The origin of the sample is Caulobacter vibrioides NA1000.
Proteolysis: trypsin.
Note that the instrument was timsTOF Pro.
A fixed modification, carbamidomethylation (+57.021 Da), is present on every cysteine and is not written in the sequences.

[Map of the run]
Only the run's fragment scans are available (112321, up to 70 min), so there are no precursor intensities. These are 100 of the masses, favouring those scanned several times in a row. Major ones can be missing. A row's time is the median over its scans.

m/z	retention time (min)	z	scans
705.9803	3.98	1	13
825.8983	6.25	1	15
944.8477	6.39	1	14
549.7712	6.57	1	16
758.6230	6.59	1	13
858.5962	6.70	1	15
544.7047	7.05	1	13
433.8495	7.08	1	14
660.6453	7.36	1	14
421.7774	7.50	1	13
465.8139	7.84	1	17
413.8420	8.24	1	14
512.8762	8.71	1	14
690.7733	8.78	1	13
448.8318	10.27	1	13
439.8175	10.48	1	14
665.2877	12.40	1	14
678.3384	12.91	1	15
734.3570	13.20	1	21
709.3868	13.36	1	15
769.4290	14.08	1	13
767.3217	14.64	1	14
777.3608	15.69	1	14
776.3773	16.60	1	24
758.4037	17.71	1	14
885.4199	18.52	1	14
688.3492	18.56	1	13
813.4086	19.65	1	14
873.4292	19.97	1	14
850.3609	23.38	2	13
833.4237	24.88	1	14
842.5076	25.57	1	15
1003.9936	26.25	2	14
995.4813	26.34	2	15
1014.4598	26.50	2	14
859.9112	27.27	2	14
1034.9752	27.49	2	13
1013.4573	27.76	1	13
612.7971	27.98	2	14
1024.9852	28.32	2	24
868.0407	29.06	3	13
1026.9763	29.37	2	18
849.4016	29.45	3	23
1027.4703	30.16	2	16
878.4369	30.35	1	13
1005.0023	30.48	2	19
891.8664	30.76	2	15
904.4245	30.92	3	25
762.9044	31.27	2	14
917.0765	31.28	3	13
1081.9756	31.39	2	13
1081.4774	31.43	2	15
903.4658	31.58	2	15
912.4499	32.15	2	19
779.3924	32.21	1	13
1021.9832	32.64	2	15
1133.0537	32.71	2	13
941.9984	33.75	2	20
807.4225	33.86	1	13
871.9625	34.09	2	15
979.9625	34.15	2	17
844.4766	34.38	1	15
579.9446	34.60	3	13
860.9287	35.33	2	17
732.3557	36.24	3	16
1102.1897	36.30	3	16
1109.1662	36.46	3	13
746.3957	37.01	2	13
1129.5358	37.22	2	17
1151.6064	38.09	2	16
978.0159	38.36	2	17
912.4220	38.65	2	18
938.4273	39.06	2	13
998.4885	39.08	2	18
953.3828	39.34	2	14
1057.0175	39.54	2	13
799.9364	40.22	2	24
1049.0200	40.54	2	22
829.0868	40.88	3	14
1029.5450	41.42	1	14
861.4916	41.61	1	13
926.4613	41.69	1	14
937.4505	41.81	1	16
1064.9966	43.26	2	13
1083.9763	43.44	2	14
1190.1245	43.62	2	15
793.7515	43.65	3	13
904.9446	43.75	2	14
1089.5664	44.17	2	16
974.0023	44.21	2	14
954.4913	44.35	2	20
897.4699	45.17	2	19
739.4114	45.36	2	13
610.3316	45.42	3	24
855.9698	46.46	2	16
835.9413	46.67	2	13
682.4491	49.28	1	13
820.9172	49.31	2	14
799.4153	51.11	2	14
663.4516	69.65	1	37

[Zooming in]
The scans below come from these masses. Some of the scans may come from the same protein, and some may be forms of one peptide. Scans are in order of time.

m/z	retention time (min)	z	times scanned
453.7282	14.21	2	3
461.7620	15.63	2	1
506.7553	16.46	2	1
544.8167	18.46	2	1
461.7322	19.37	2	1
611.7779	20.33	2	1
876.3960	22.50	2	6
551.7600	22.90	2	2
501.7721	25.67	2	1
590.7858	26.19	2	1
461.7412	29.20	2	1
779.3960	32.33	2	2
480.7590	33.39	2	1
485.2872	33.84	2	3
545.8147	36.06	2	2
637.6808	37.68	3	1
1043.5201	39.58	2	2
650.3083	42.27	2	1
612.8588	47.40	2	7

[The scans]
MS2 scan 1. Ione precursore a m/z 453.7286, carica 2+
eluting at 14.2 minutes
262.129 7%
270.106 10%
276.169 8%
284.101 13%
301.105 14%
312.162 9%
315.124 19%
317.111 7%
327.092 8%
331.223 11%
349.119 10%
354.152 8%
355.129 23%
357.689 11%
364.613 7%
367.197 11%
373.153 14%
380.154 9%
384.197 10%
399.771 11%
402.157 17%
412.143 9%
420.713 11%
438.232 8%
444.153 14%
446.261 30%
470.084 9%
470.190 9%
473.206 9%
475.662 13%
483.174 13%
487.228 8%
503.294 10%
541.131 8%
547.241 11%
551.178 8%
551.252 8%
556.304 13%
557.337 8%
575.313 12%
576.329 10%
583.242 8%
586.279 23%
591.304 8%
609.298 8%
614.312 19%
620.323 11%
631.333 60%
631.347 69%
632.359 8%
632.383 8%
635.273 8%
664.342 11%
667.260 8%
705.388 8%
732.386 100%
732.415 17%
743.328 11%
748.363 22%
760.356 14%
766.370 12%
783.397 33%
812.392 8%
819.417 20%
Top candidate: SSTGQDALK - confident
Source protein: ABC transporter ATP-binding protein (CCNA_03408, A0A0H3CC83)
Ions assigned: y4 at 446.261, y6 at 631.347, y7 at 732.386, y8 at 819.417, b8 at 760.356, y5-H2O at 556.304, y6-NH3 at 614.312, y7-H2O 2+ at 357.689, b4-H2O at 315.124, b8-NH3 at 743.328

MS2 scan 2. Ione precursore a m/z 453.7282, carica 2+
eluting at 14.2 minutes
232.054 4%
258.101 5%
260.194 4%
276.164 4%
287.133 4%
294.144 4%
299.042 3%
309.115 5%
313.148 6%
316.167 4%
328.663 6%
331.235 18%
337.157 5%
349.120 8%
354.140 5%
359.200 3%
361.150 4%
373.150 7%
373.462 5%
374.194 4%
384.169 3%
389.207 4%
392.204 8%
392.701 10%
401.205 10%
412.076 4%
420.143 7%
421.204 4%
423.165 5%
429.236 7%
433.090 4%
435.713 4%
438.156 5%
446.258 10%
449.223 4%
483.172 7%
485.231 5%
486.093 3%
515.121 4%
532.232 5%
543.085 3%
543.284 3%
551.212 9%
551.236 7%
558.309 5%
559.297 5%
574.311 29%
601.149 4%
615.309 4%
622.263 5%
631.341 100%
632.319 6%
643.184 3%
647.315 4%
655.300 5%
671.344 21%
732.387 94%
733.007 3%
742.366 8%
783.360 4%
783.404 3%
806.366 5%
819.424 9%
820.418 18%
Same precursor as scan 1 and at about the same time. The peaks in common include scan 1's y4, y6, y7 and y8.
Top candidate: SSTGQDALK - confident
Source protein: ABC transporter ATP-binding protein (CCNA_03408, A0A0H3CC83)
Ions assigned: y2 at 260.194, y3 at 331.235, y4 at 446.258, y5 at 574.311, y6 at 631.341, y7 at 732.387, y8 at 819.424, y4-NH3 at 429.236, y8-H2O 2+ at 401.205, TGQ internal at 287.133

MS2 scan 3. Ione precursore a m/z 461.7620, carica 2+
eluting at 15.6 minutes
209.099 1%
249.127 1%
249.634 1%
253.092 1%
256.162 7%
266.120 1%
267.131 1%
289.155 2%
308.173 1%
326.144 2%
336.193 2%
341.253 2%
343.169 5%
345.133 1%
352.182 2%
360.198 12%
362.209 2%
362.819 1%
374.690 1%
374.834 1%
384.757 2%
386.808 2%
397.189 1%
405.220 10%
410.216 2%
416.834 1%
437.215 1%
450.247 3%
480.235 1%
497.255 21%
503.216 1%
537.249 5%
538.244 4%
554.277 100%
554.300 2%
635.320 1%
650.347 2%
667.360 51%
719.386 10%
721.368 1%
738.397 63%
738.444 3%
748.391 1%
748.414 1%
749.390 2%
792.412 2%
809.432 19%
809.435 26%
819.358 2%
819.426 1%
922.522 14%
Top candidate: LAAIGHANR - confident
Source protein: TonB-dependent receptor (CCNA_00138, A0A0H3C625)
Ions assigned: y3 at 360.198, y4 at 497.255, y5 at 554.277, y6 at 667.360, y7 at 738.397, y8 at 809.435, y8 2+ at 405.220, b3 at 256.162, y3-NH3 at 343.169, y5-NH3 at 537.249, y7-NH3 at 721.368, y8-NH3 at 792.412, prec at 922.522

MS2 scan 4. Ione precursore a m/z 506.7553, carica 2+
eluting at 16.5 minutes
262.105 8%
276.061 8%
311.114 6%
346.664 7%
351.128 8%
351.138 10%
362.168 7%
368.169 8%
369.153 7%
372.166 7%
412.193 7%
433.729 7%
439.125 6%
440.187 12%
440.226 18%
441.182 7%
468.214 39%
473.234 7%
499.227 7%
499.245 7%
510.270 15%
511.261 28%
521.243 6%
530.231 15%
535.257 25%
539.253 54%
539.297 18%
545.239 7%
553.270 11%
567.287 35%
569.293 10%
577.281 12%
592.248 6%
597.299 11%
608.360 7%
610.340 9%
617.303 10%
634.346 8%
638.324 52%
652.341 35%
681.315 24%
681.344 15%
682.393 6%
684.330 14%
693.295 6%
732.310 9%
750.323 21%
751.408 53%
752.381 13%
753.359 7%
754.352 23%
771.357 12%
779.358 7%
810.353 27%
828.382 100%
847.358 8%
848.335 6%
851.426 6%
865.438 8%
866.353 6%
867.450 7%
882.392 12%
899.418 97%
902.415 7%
Top candidate: IAGSSHVVNE - confident
Source protein: TonB-dependent receptor (CCNA_00138, A0A0H3C625)
Ions assigned: y2 at 262.105, y5 at 597.299, y6 at 684.330, y7 at 771.357, y8 at 828.382, y9 at 899.418, b6 at 553.270, b7 at 652.341, b8 at 751.408, b9 at 865.438, y7-H2O at 753.359, y9-NH3 at 882.392, b6-H2O at 535.257, GSSH internal at 369.153

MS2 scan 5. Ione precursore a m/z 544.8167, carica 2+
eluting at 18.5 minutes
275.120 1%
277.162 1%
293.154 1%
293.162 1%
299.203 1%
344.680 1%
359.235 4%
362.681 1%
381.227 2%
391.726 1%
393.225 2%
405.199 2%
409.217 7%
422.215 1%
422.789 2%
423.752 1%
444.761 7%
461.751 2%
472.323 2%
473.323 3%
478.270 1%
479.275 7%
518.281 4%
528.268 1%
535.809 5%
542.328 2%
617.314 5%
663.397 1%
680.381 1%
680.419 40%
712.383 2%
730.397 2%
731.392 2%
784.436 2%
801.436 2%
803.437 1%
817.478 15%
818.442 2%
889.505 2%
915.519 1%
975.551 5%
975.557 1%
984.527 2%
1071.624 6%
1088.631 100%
Top candidate: LSAHHAIALR - confident
Source protein: TonB-dependent receptor (CCNA_00138, A0A0H3C625)
Ions assigned: y4 at 472.323, y6 at 680.419, y7 at 817.478, y8 2+ at 444.761, y9 at 975.551, b4 at 409.217, b6 at 617.314, b7 at 730.397, b8 at 801.436, y6-NH3 at 663.397, y9-H2O 2+ at 479.275, b5-H2O at 528.268, b7-H2O at 712.383, prec-H2O 2+ at 535.809, prec at 1088.631, HAIA internal at 393.225

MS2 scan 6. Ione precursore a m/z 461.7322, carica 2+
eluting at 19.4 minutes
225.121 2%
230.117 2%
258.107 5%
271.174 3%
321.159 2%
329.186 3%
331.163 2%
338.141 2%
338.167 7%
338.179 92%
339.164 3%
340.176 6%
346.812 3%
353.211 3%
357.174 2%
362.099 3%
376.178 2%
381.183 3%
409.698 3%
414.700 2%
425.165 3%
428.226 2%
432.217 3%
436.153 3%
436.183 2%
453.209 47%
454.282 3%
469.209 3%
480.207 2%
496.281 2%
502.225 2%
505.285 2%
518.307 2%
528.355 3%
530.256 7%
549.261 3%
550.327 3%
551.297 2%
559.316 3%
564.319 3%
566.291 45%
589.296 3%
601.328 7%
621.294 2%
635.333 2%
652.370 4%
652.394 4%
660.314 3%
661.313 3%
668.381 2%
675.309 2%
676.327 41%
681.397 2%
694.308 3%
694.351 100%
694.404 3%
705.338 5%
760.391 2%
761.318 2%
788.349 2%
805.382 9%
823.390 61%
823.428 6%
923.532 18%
Top candidate: VEQIDYR - confident
Source protein: TonB-dependent receptor (CCNA_00138, A0A0H3C625)
Ions assigned: y2 at 338.179, y3 at 453.209, y4 at 566.291, y5 at 694.351, y6 at 823.390, b3 at 357.174, y2-NH3 at 321.159, y3-NH3 at 436.183, y4-NH3 at 549.261, y6-H2O at 805.382, b3-H2O at 339.164, a3 at 329.186, EQ internal at 258.107

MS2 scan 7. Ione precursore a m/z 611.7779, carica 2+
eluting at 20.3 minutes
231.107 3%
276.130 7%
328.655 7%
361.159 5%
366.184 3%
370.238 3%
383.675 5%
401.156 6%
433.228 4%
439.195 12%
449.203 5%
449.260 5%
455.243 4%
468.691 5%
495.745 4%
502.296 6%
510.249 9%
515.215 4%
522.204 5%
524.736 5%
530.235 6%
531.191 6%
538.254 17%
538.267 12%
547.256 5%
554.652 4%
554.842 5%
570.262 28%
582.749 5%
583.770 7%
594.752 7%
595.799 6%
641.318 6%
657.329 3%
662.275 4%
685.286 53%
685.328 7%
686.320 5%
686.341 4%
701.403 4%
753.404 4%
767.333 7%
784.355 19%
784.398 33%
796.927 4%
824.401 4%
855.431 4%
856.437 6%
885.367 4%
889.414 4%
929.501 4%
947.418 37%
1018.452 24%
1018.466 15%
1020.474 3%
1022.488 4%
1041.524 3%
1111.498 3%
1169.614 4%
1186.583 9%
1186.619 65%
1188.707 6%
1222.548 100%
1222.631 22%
Top candidate: GFAYVDHERE - confident
Source protein: RiboL-PSP-HEPN domain-containing protein (CCNA_01785, A0A0H3C941)
Ions assigned: y4 at 570.262, y5 at 685.286, y6 at 784.355, y7 at 947.418, y8 at 1018.466, b3 at 276.130, b4 at 439.195, b5 at 538.267, b9 2+ at 538.254, y6-NH3 at 767.333, y6-H2O 2+ at 383.675, prec at 1222.548, AYVD internal at 449.203

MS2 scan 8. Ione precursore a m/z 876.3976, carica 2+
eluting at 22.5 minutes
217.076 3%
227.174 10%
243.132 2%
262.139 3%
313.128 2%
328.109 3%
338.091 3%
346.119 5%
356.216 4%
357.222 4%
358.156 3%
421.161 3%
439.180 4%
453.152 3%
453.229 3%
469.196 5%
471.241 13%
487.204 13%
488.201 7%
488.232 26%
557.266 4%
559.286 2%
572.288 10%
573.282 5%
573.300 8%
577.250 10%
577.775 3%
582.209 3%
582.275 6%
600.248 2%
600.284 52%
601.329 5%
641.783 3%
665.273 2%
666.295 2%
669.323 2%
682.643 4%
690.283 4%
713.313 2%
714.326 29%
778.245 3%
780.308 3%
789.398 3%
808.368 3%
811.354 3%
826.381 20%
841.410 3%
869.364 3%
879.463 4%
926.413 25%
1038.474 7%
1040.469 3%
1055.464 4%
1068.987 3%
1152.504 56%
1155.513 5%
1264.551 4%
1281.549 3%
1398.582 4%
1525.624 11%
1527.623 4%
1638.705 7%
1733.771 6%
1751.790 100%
Top candidate: IIEDEPEPDPEPEDK - confident
Source protein: Adapter for ClpXP proteolysis of tmRNA-tagged proteins SspB (sspB, A0A0H3C8F2)
Ions assigned: y2 at 262.139, y4 at 488.232, y6 at 714.326, y8 at 926.413, y9 at 1055.464, y10 at 1152.504, y11 at 1281.549, y13 at 1525.624, y14 at 1638.705, b2 at 227.174, b3 at 356.216, b4 at 471.241, b5 at 600.284, b7 at 826.381, b9 at 1038.474, b11 at 1264.551, y5-NH3 at 600.248, y7-H2O at 811.354, y12-NH3 2+ at 690.283, b4-H2O at 453.229, b5-H2O at 582.275, b7-H2O at 808.368, a5 at 572.288, prec at 1751.790, IE internal at 243.132, PEPD internal at 439.180, IEDE internal at 487.204, PEPDPE internal at 665.273

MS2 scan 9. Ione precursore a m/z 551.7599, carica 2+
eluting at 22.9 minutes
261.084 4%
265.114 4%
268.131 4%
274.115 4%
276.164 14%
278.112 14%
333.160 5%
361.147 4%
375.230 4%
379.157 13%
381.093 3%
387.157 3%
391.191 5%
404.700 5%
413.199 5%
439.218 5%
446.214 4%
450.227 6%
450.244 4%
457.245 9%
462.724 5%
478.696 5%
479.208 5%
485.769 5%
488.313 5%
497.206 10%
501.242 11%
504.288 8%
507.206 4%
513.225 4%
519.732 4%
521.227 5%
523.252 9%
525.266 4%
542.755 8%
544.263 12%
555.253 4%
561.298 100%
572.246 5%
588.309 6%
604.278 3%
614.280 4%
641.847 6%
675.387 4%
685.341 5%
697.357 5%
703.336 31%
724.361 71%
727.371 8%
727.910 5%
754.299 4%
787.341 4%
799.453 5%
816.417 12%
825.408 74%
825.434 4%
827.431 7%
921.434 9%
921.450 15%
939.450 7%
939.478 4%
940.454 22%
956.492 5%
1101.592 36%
Top candidate: YNTYGLDTR - confident
Source protein: TonB-dependent receptor (CCNA_00138, A0A0H3C625)
Ions assigned: y2 at 276.164, y3 at 391.191, y5 at 561.298, y6 at 724.361, y7 at 825.408, y8 at 939.450, b2 at 278.112, b3 at 379.157, b2-NH3 at 261.084, b3-H2O at 361.147, prec-H2O 2+ at 542.755

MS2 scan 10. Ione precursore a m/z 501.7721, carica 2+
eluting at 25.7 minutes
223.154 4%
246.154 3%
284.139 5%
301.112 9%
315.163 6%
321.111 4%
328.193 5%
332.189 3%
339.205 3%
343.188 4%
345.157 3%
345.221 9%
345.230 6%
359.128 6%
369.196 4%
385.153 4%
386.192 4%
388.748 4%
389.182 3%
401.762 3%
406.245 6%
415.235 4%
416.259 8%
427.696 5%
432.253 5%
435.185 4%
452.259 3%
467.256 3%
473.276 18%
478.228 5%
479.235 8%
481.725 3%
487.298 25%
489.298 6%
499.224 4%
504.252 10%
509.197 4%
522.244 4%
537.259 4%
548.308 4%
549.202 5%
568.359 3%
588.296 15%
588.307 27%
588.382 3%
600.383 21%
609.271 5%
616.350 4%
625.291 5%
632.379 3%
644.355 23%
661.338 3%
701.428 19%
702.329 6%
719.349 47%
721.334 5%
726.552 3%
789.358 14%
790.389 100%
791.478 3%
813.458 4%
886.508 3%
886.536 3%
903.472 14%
Top candidate: VLAMDVQAR - confident
Source protein: DUF2490 domain-containing protein (CCNA_01347, A0A0H3C723)
Ions assigned: y2 at 246.154, y4 at 473.276, y5 at 588.307, y6 at 719.349, y7 at 790.389, y8 at 903.472, b4 at 415.235, y6-NH3 at 702.329

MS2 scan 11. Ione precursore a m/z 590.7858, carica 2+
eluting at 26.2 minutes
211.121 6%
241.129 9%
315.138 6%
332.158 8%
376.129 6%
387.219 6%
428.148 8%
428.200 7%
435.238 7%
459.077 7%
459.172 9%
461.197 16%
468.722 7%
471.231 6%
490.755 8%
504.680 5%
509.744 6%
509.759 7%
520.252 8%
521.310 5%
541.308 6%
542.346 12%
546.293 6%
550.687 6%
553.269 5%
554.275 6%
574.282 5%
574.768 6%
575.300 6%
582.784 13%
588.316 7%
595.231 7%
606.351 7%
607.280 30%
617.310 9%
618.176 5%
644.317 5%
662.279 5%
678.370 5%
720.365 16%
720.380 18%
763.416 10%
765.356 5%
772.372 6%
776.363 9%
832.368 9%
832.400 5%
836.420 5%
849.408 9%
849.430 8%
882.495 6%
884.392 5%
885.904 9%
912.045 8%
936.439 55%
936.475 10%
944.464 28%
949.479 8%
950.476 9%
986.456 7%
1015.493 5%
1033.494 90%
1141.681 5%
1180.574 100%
Top candidate: FPSELSGGMQK - confident
Source protein: Organic solvent resistance transport system ATP-binding protein (CCNA_03810, A0A0H3CG33)
Ions assigned: y5 at 520.252, y6 at 607.280, y7 at 720.365, y8 at 849.408, y9 at 936.439, y9 2+ at 468.722, y10 at 1033.494, b3 at 332.158, b4 at 461.197, b5 at 574.282

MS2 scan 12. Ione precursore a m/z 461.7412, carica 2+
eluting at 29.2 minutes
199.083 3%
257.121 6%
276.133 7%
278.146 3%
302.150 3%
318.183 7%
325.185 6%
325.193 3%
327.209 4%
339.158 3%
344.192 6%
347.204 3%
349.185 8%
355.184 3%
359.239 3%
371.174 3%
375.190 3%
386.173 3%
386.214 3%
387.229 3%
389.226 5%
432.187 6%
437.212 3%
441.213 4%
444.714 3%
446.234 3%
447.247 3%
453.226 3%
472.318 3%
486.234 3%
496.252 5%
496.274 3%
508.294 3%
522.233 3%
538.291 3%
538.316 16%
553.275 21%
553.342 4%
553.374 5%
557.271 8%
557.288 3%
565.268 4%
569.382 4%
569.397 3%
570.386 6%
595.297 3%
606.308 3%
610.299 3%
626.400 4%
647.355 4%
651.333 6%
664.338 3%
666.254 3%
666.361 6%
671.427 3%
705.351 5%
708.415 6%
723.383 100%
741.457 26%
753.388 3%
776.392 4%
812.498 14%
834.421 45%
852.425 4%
Top candidate: AQGLGFAMK - confident
Source protein: ABC transporter ATP-binding protein (CCNA_03408, A0A0H3CC83)
Ions assigned: y2 at 278.146, y3 at 349.185, y4 at 496.252, y5 at 553.275, y6 at 666.361, y7 at 723.383, b3 at 257.121, y8-NH3 at 834.421, b6-NH3 at 557.271, prec-NH3 2+ at 453.226, GFA internal at 276.133

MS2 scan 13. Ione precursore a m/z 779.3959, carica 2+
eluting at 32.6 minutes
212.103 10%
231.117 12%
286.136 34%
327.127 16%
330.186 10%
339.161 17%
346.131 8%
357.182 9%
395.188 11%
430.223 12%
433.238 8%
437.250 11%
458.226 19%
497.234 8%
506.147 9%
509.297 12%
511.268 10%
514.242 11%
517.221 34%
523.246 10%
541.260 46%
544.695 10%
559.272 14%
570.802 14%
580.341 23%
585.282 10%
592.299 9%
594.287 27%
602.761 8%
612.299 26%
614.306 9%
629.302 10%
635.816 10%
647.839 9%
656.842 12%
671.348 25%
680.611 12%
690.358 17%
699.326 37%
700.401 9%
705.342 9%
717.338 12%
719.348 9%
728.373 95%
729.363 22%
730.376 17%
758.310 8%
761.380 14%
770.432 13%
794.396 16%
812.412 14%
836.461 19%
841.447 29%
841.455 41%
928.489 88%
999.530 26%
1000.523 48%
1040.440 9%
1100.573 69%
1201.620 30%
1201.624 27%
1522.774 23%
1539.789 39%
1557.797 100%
Top candidate: LDGATTASLGYAYVR - confident
Source protein: DUF2490 domain-containing protein (CCNA_01347, A0A0H3C723)
Ions assigned: y3 at 437.250, y5 at 671.348, y6 at 728.373, y7 at 841.455, y8 at 928.489, y9 at 999.530, y10 at 1100.573, y11 at 1201.620, b3 at 286.136, b4 at 357.182, b5 at 458.226, b6 at 559.272, b8 at 717.338, b4-H2O at 339.161, b6-H2O at 541.260, b7-H2O at 612.299, b8-H2O at 699.326, b9-H2O at 812.412, prec at 1557.797

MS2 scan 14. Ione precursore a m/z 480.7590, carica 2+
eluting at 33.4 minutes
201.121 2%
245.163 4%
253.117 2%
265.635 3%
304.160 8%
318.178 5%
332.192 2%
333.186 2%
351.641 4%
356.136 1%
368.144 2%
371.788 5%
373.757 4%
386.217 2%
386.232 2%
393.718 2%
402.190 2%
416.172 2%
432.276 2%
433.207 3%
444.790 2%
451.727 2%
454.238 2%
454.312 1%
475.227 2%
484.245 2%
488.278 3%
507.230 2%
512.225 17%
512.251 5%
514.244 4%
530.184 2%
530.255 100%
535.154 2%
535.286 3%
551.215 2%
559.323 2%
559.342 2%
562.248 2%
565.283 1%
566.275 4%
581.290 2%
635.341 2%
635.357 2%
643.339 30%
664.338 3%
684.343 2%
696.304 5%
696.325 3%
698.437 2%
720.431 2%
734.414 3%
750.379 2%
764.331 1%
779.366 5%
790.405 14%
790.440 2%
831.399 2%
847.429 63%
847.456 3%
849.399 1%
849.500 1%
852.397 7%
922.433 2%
Top candidate: IGFLPEER - confident
Source protein: ABC transporter ATP-binding protein (CCNA_03408, A0A0H3CC83)
Ions assigned: y2 at 304.160, y3 at 433.207, y4 at 530.255, y4 2+ at 265.635, y5 at 643.339, y6 at 790.405, y7 at 847.429, b3 at 318.178, y3-NH3 at 416.172, y4-H2O at 512.251

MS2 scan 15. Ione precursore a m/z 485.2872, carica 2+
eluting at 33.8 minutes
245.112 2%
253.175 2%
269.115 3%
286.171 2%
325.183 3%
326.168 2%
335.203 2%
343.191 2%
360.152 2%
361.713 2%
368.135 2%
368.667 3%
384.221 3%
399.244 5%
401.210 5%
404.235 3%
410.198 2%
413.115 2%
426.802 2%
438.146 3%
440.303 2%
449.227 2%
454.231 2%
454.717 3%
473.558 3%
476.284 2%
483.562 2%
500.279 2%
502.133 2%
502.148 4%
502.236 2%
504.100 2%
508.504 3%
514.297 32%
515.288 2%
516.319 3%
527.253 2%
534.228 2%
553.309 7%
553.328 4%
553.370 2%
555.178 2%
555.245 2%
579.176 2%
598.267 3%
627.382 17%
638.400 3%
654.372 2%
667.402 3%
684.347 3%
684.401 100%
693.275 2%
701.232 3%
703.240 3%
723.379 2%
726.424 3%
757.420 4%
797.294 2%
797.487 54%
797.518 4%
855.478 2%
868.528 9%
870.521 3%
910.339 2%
Top candidate: TALGLLRPE - confident
Source protein: Organic solvent resistance transport system ATP-binding protein (CCNA_03810, A0A0H3CG33)
Ions assigned: y2 at 245.112, y3 at 401.210, y4 at 514.297, y5 at 627.382, y6 at 684.401, y7 at 797.487, y7 2+ at 399.244, y8 at 868.528, b3 at 286.171, b4 at 343.191, b4-H2O at 325.183, prec-H2O 2+ at 476.284

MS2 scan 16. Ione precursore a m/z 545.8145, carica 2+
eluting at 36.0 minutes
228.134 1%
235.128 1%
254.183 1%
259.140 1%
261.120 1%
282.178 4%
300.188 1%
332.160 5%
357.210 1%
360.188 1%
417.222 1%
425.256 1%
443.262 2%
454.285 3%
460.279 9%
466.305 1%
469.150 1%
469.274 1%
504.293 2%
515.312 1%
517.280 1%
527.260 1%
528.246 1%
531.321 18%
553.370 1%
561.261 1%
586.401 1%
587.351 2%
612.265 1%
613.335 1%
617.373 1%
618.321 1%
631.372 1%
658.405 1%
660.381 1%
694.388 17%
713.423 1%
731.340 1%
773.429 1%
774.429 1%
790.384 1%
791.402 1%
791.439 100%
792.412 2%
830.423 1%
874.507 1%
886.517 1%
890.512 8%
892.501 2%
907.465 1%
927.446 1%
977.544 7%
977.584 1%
Top candidate: LSVPYAALTR - confident
Source protein: Adapter for ClpXP proteolysis of tmRNA-tagged proteins SspB (sspB, A0A0H3C8F2)
Ions assigned: y4 at 460.279, y5 at 531.321, y6 at 694.388, y7 at 791.439, y8 at 890.512, y9 at 977.544, b3 at 300.188, y2-NH3 at 259.140, y4-NH3 at 443.262, y7-H2O at 773.429, y7-NH3 at 774.429, b3-H2O at 282.178, b6-H2O at 613.335, PYA internal at 332.160, AALT internal at 357.210, VPY internal at 360.188

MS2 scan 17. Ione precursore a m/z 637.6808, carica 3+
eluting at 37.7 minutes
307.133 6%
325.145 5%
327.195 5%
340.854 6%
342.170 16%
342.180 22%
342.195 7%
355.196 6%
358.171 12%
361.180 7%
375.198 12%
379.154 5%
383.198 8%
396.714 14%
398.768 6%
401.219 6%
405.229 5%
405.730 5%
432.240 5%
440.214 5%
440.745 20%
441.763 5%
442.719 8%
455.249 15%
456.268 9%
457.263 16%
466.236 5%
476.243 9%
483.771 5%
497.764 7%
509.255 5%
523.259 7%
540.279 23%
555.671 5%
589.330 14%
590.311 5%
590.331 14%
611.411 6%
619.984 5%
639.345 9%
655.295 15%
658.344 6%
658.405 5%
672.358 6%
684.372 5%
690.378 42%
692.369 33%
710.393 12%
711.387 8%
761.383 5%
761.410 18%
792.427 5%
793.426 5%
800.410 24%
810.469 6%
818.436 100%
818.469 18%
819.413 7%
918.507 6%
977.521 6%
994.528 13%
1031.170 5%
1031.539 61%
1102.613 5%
Top candidate: NQVIPASVAGGVGATLTNGGK - confident
Source protein: TonB-dependent receptor (CCNA_00138, A0A0H3C625)
Ions assigned: y4 at 375.198, y5 at 476.243, y6 at 589.330, y7 at 690.378, y8 at 761.410, y9 at 818.436, y12 at 1031.539, b3 at 342.180, b7 at 710.393, b11 at 994.528, y4-NH3 at 358.171, y7-H2O at 672.358, y9-H2O at 800.410, b3-NH3 at 325.145, b7-H2O at 692.369, b8-NH3 at 792.427, b11-NH3 at 977.521, PASV internal at 355.196, b8-NH3 M+1 at 793.426

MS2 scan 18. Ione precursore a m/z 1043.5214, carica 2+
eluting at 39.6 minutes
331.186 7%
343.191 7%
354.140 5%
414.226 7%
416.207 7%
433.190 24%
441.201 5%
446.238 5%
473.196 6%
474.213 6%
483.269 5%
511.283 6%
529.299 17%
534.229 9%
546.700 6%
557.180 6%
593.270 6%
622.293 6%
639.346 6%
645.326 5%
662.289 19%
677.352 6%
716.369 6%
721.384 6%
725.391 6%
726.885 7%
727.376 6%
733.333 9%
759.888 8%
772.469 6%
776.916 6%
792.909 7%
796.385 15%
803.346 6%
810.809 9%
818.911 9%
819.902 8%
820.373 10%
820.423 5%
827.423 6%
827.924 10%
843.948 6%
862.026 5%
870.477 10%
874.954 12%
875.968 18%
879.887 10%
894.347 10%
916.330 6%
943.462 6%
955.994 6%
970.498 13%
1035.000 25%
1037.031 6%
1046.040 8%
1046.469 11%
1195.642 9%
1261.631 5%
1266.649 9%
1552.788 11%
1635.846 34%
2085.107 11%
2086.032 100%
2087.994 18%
Top candidate: LGSTAVSITHDLASAQTIGDE - fairly confident
Source protein: Organic solvent resistance transport system ATP-binding protein (CCNA_03810, A0A0H3CG33)
Ions assigned: y4 at 433.190, y6 at 662.289, y7 at 733.333, y8 at 820.373, b6 at 529.299, b12 at 1195.642, b13 at 1266.649, b14 2+ at 677.352, b16 at 1552.788, b16 2+ at 776.916, b17 2+ at 827.423, y8-NH3 at 803.346, y16-H2O 2+ at 819.902, b6-H2O at 511.283, b17-H2O at 1635.846, b17-NH3 2+ at 818.911, b18-H2O 2+ at 874.954, prec-NH3 2+ at 1035.000, prec at 2086.032, THD internal at 354.140, b17 2+ M+1 at 827.924

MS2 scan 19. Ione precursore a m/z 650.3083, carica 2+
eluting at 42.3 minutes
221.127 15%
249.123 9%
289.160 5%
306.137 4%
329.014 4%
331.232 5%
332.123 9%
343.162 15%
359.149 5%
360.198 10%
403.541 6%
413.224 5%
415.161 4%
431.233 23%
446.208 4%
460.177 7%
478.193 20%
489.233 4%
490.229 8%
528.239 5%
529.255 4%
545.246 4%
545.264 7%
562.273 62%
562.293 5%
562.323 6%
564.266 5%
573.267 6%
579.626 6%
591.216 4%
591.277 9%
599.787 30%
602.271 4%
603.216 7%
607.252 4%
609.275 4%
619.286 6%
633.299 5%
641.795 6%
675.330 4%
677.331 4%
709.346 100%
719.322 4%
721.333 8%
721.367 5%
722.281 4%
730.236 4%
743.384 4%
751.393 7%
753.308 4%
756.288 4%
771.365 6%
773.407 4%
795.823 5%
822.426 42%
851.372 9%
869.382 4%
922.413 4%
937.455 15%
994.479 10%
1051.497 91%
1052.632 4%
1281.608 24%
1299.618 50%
Top candidate: TFGGDLFMAAGGR - confident
Source protein: TonB-dependent receptor (CCNA_00138, A0A0H3C625)
Ions assigned: y3 at 289.160, y4 at 360.198, y5 at 431.233, y6 at 562.273, y7 at 709.346, y8 at 822.426, y9 at 937.455, y10 at 994.479, y11 at 1051.497, y12 2+ at 599.787, b2 at 249.123, b5 at 478.193, b6 at 591.277, b8 at 869.382, y6-NH3 at 545.246, y10-NH3 2+ at 489.233, b5-H2O at 460.177, b6-H2O at 573.267, b8-H2O at 851.372, b9-H2O at 922.413, a2 at 221.127, prec-NH3 2+ at 641.795, prec at 1299.618, GGDL internal at 343.162

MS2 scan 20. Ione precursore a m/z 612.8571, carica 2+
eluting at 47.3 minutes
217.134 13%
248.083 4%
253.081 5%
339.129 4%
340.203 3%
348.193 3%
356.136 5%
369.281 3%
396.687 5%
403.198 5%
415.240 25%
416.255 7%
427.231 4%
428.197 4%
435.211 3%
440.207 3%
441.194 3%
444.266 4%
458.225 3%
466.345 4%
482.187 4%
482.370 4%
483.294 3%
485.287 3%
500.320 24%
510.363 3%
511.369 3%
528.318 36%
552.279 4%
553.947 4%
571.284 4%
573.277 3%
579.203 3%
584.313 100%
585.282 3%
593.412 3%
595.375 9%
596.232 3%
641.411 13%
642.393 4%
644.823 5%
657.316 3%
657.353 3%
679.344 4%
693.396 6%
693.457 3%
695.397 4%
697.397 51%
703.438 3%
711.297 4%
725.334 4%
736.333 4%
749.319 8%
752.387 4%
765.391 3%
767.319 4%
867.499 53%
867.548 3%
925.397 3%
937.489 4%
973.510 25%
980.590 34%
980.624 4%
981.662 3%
Top candidate: MILGLLPPSAGR - fairly confident
Source protein: ABC transporter ATP-binding protein (CCNA_03408, A0A0H3CC83)
Ions assigned: y6 at 584.313, y7 at 697.397, y9 at 867.499, y10 at 980.590, b4 at 415.240, b5 at 528.318, b6 at 641.411, b3-H2O at 340.203, a2 at 217.134

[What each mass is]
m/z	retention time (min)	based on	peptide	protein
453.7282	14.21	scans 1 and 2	SSTGQDALK	ABC transporter ATP-binding protein (A0A0H3CC83)
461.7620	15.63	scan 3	LAAIGHANR	TonB-dependent receptor (A0A0H3C625)
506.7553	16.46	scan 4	IAGSSHVVNE	TonB-dependent receptor (A0A0H3C625)
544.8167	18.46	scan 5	LSAHHAIALR	TonB-dependent receptor (A0A0H3C625)
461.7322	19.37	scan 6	VEQIDYR	TonB-dependent receptor (A0A0H3C625)
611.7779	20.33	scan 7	GFAYVDHERE	RiboL-PSP-HEPN domain-containing protein (A0A0H3C941)
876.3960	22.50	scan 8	IIEDEPEPDPEPEDK	sspB
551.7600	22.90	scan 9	YNTYGLDTR	TonB-dependent receptor (A0A0H3C625)
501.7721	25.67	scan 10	VLAMDVQAR	DUF2490 domain-containing protein (A0A0H3C723)
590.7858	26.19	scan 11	FPSELSGGMQK	Organic solvent resistance transport system ATP-binding protein (A0A0H3CG33)
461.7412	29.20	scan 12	AQGLGFAMK	ABC transporter ATP-binding protein (A0A0H3CC83)
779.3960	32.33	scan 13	LDGATTASLGYAYVR	DUF2490 domain-containing protein (A0A0H3C723)
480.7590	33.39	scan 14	IGFLPEER	ABC transporter ATP-binding protein (A0A0H3CC83)
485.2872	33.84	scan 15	TALGLLRPE	Organic solvent resistance transport system ATP-binding protein (A0A0H3CG33)
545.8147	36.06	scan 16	LSVPYAALTR	sspB
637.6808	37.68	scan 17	NQVIPASVAGGVGATLTNGGK	TonB-dependent receptor (A0A0H3C625)
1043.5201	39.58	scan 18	LGSTAVSITHDLASAQTIGDE	Organic solvent resistance transport system ATP-binding protein (A0A0H3CG33)
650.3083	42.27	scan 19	TFGGDLFMAAGGR	TonB-dependent receptor (A0A0H3C625)
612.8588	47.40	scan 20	MILGLLPPSAGR	ABC transporter ATP-binding protein (A0A0H3CC83)

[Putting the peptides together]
- Scans 1, 2, 12, 14 and 20: 4 peptides of ABC transporter ATP-binding protein (CCNA_03408, A0A0H3CC83). These scans cover residues 49-60, 76-83, 119-127 and 266-274 of its 305 residues.
- Scans 3, 4, 5, 6, 9, 17 and 19: 7 peptides of TonB-dependent receptor (CCNA_00138, A0A0H3C625). These scans cover residues 61-70, 179-191, 208-216, 241-250, 356-364, 444-450 and 542-562 of its 730 residues.
- Scans 8 and 16: 2 peptides of Adapter for ClpXP proteolysis of tmRNA-tagged proteins SspB (sspB, A0A0H3C8F2). These scans cover residues 100-109 and 126-140 of its 162 residues.
- Scans 10 and 13: 2 peptides of DUF2490 domain-containing protein (CCNA_01347, A0A0H3C723). These scans cover residues 61-69 and 90-104 of its 241 residues.
- Scans 11, 15 and 18: 3 peptides of Organic solvent resistance transport system ATP-binding protein (CCNA_03810, A0A0H3CG33). These scans cover residues 52-60, 141-151 and 194-214 of its 256 residues.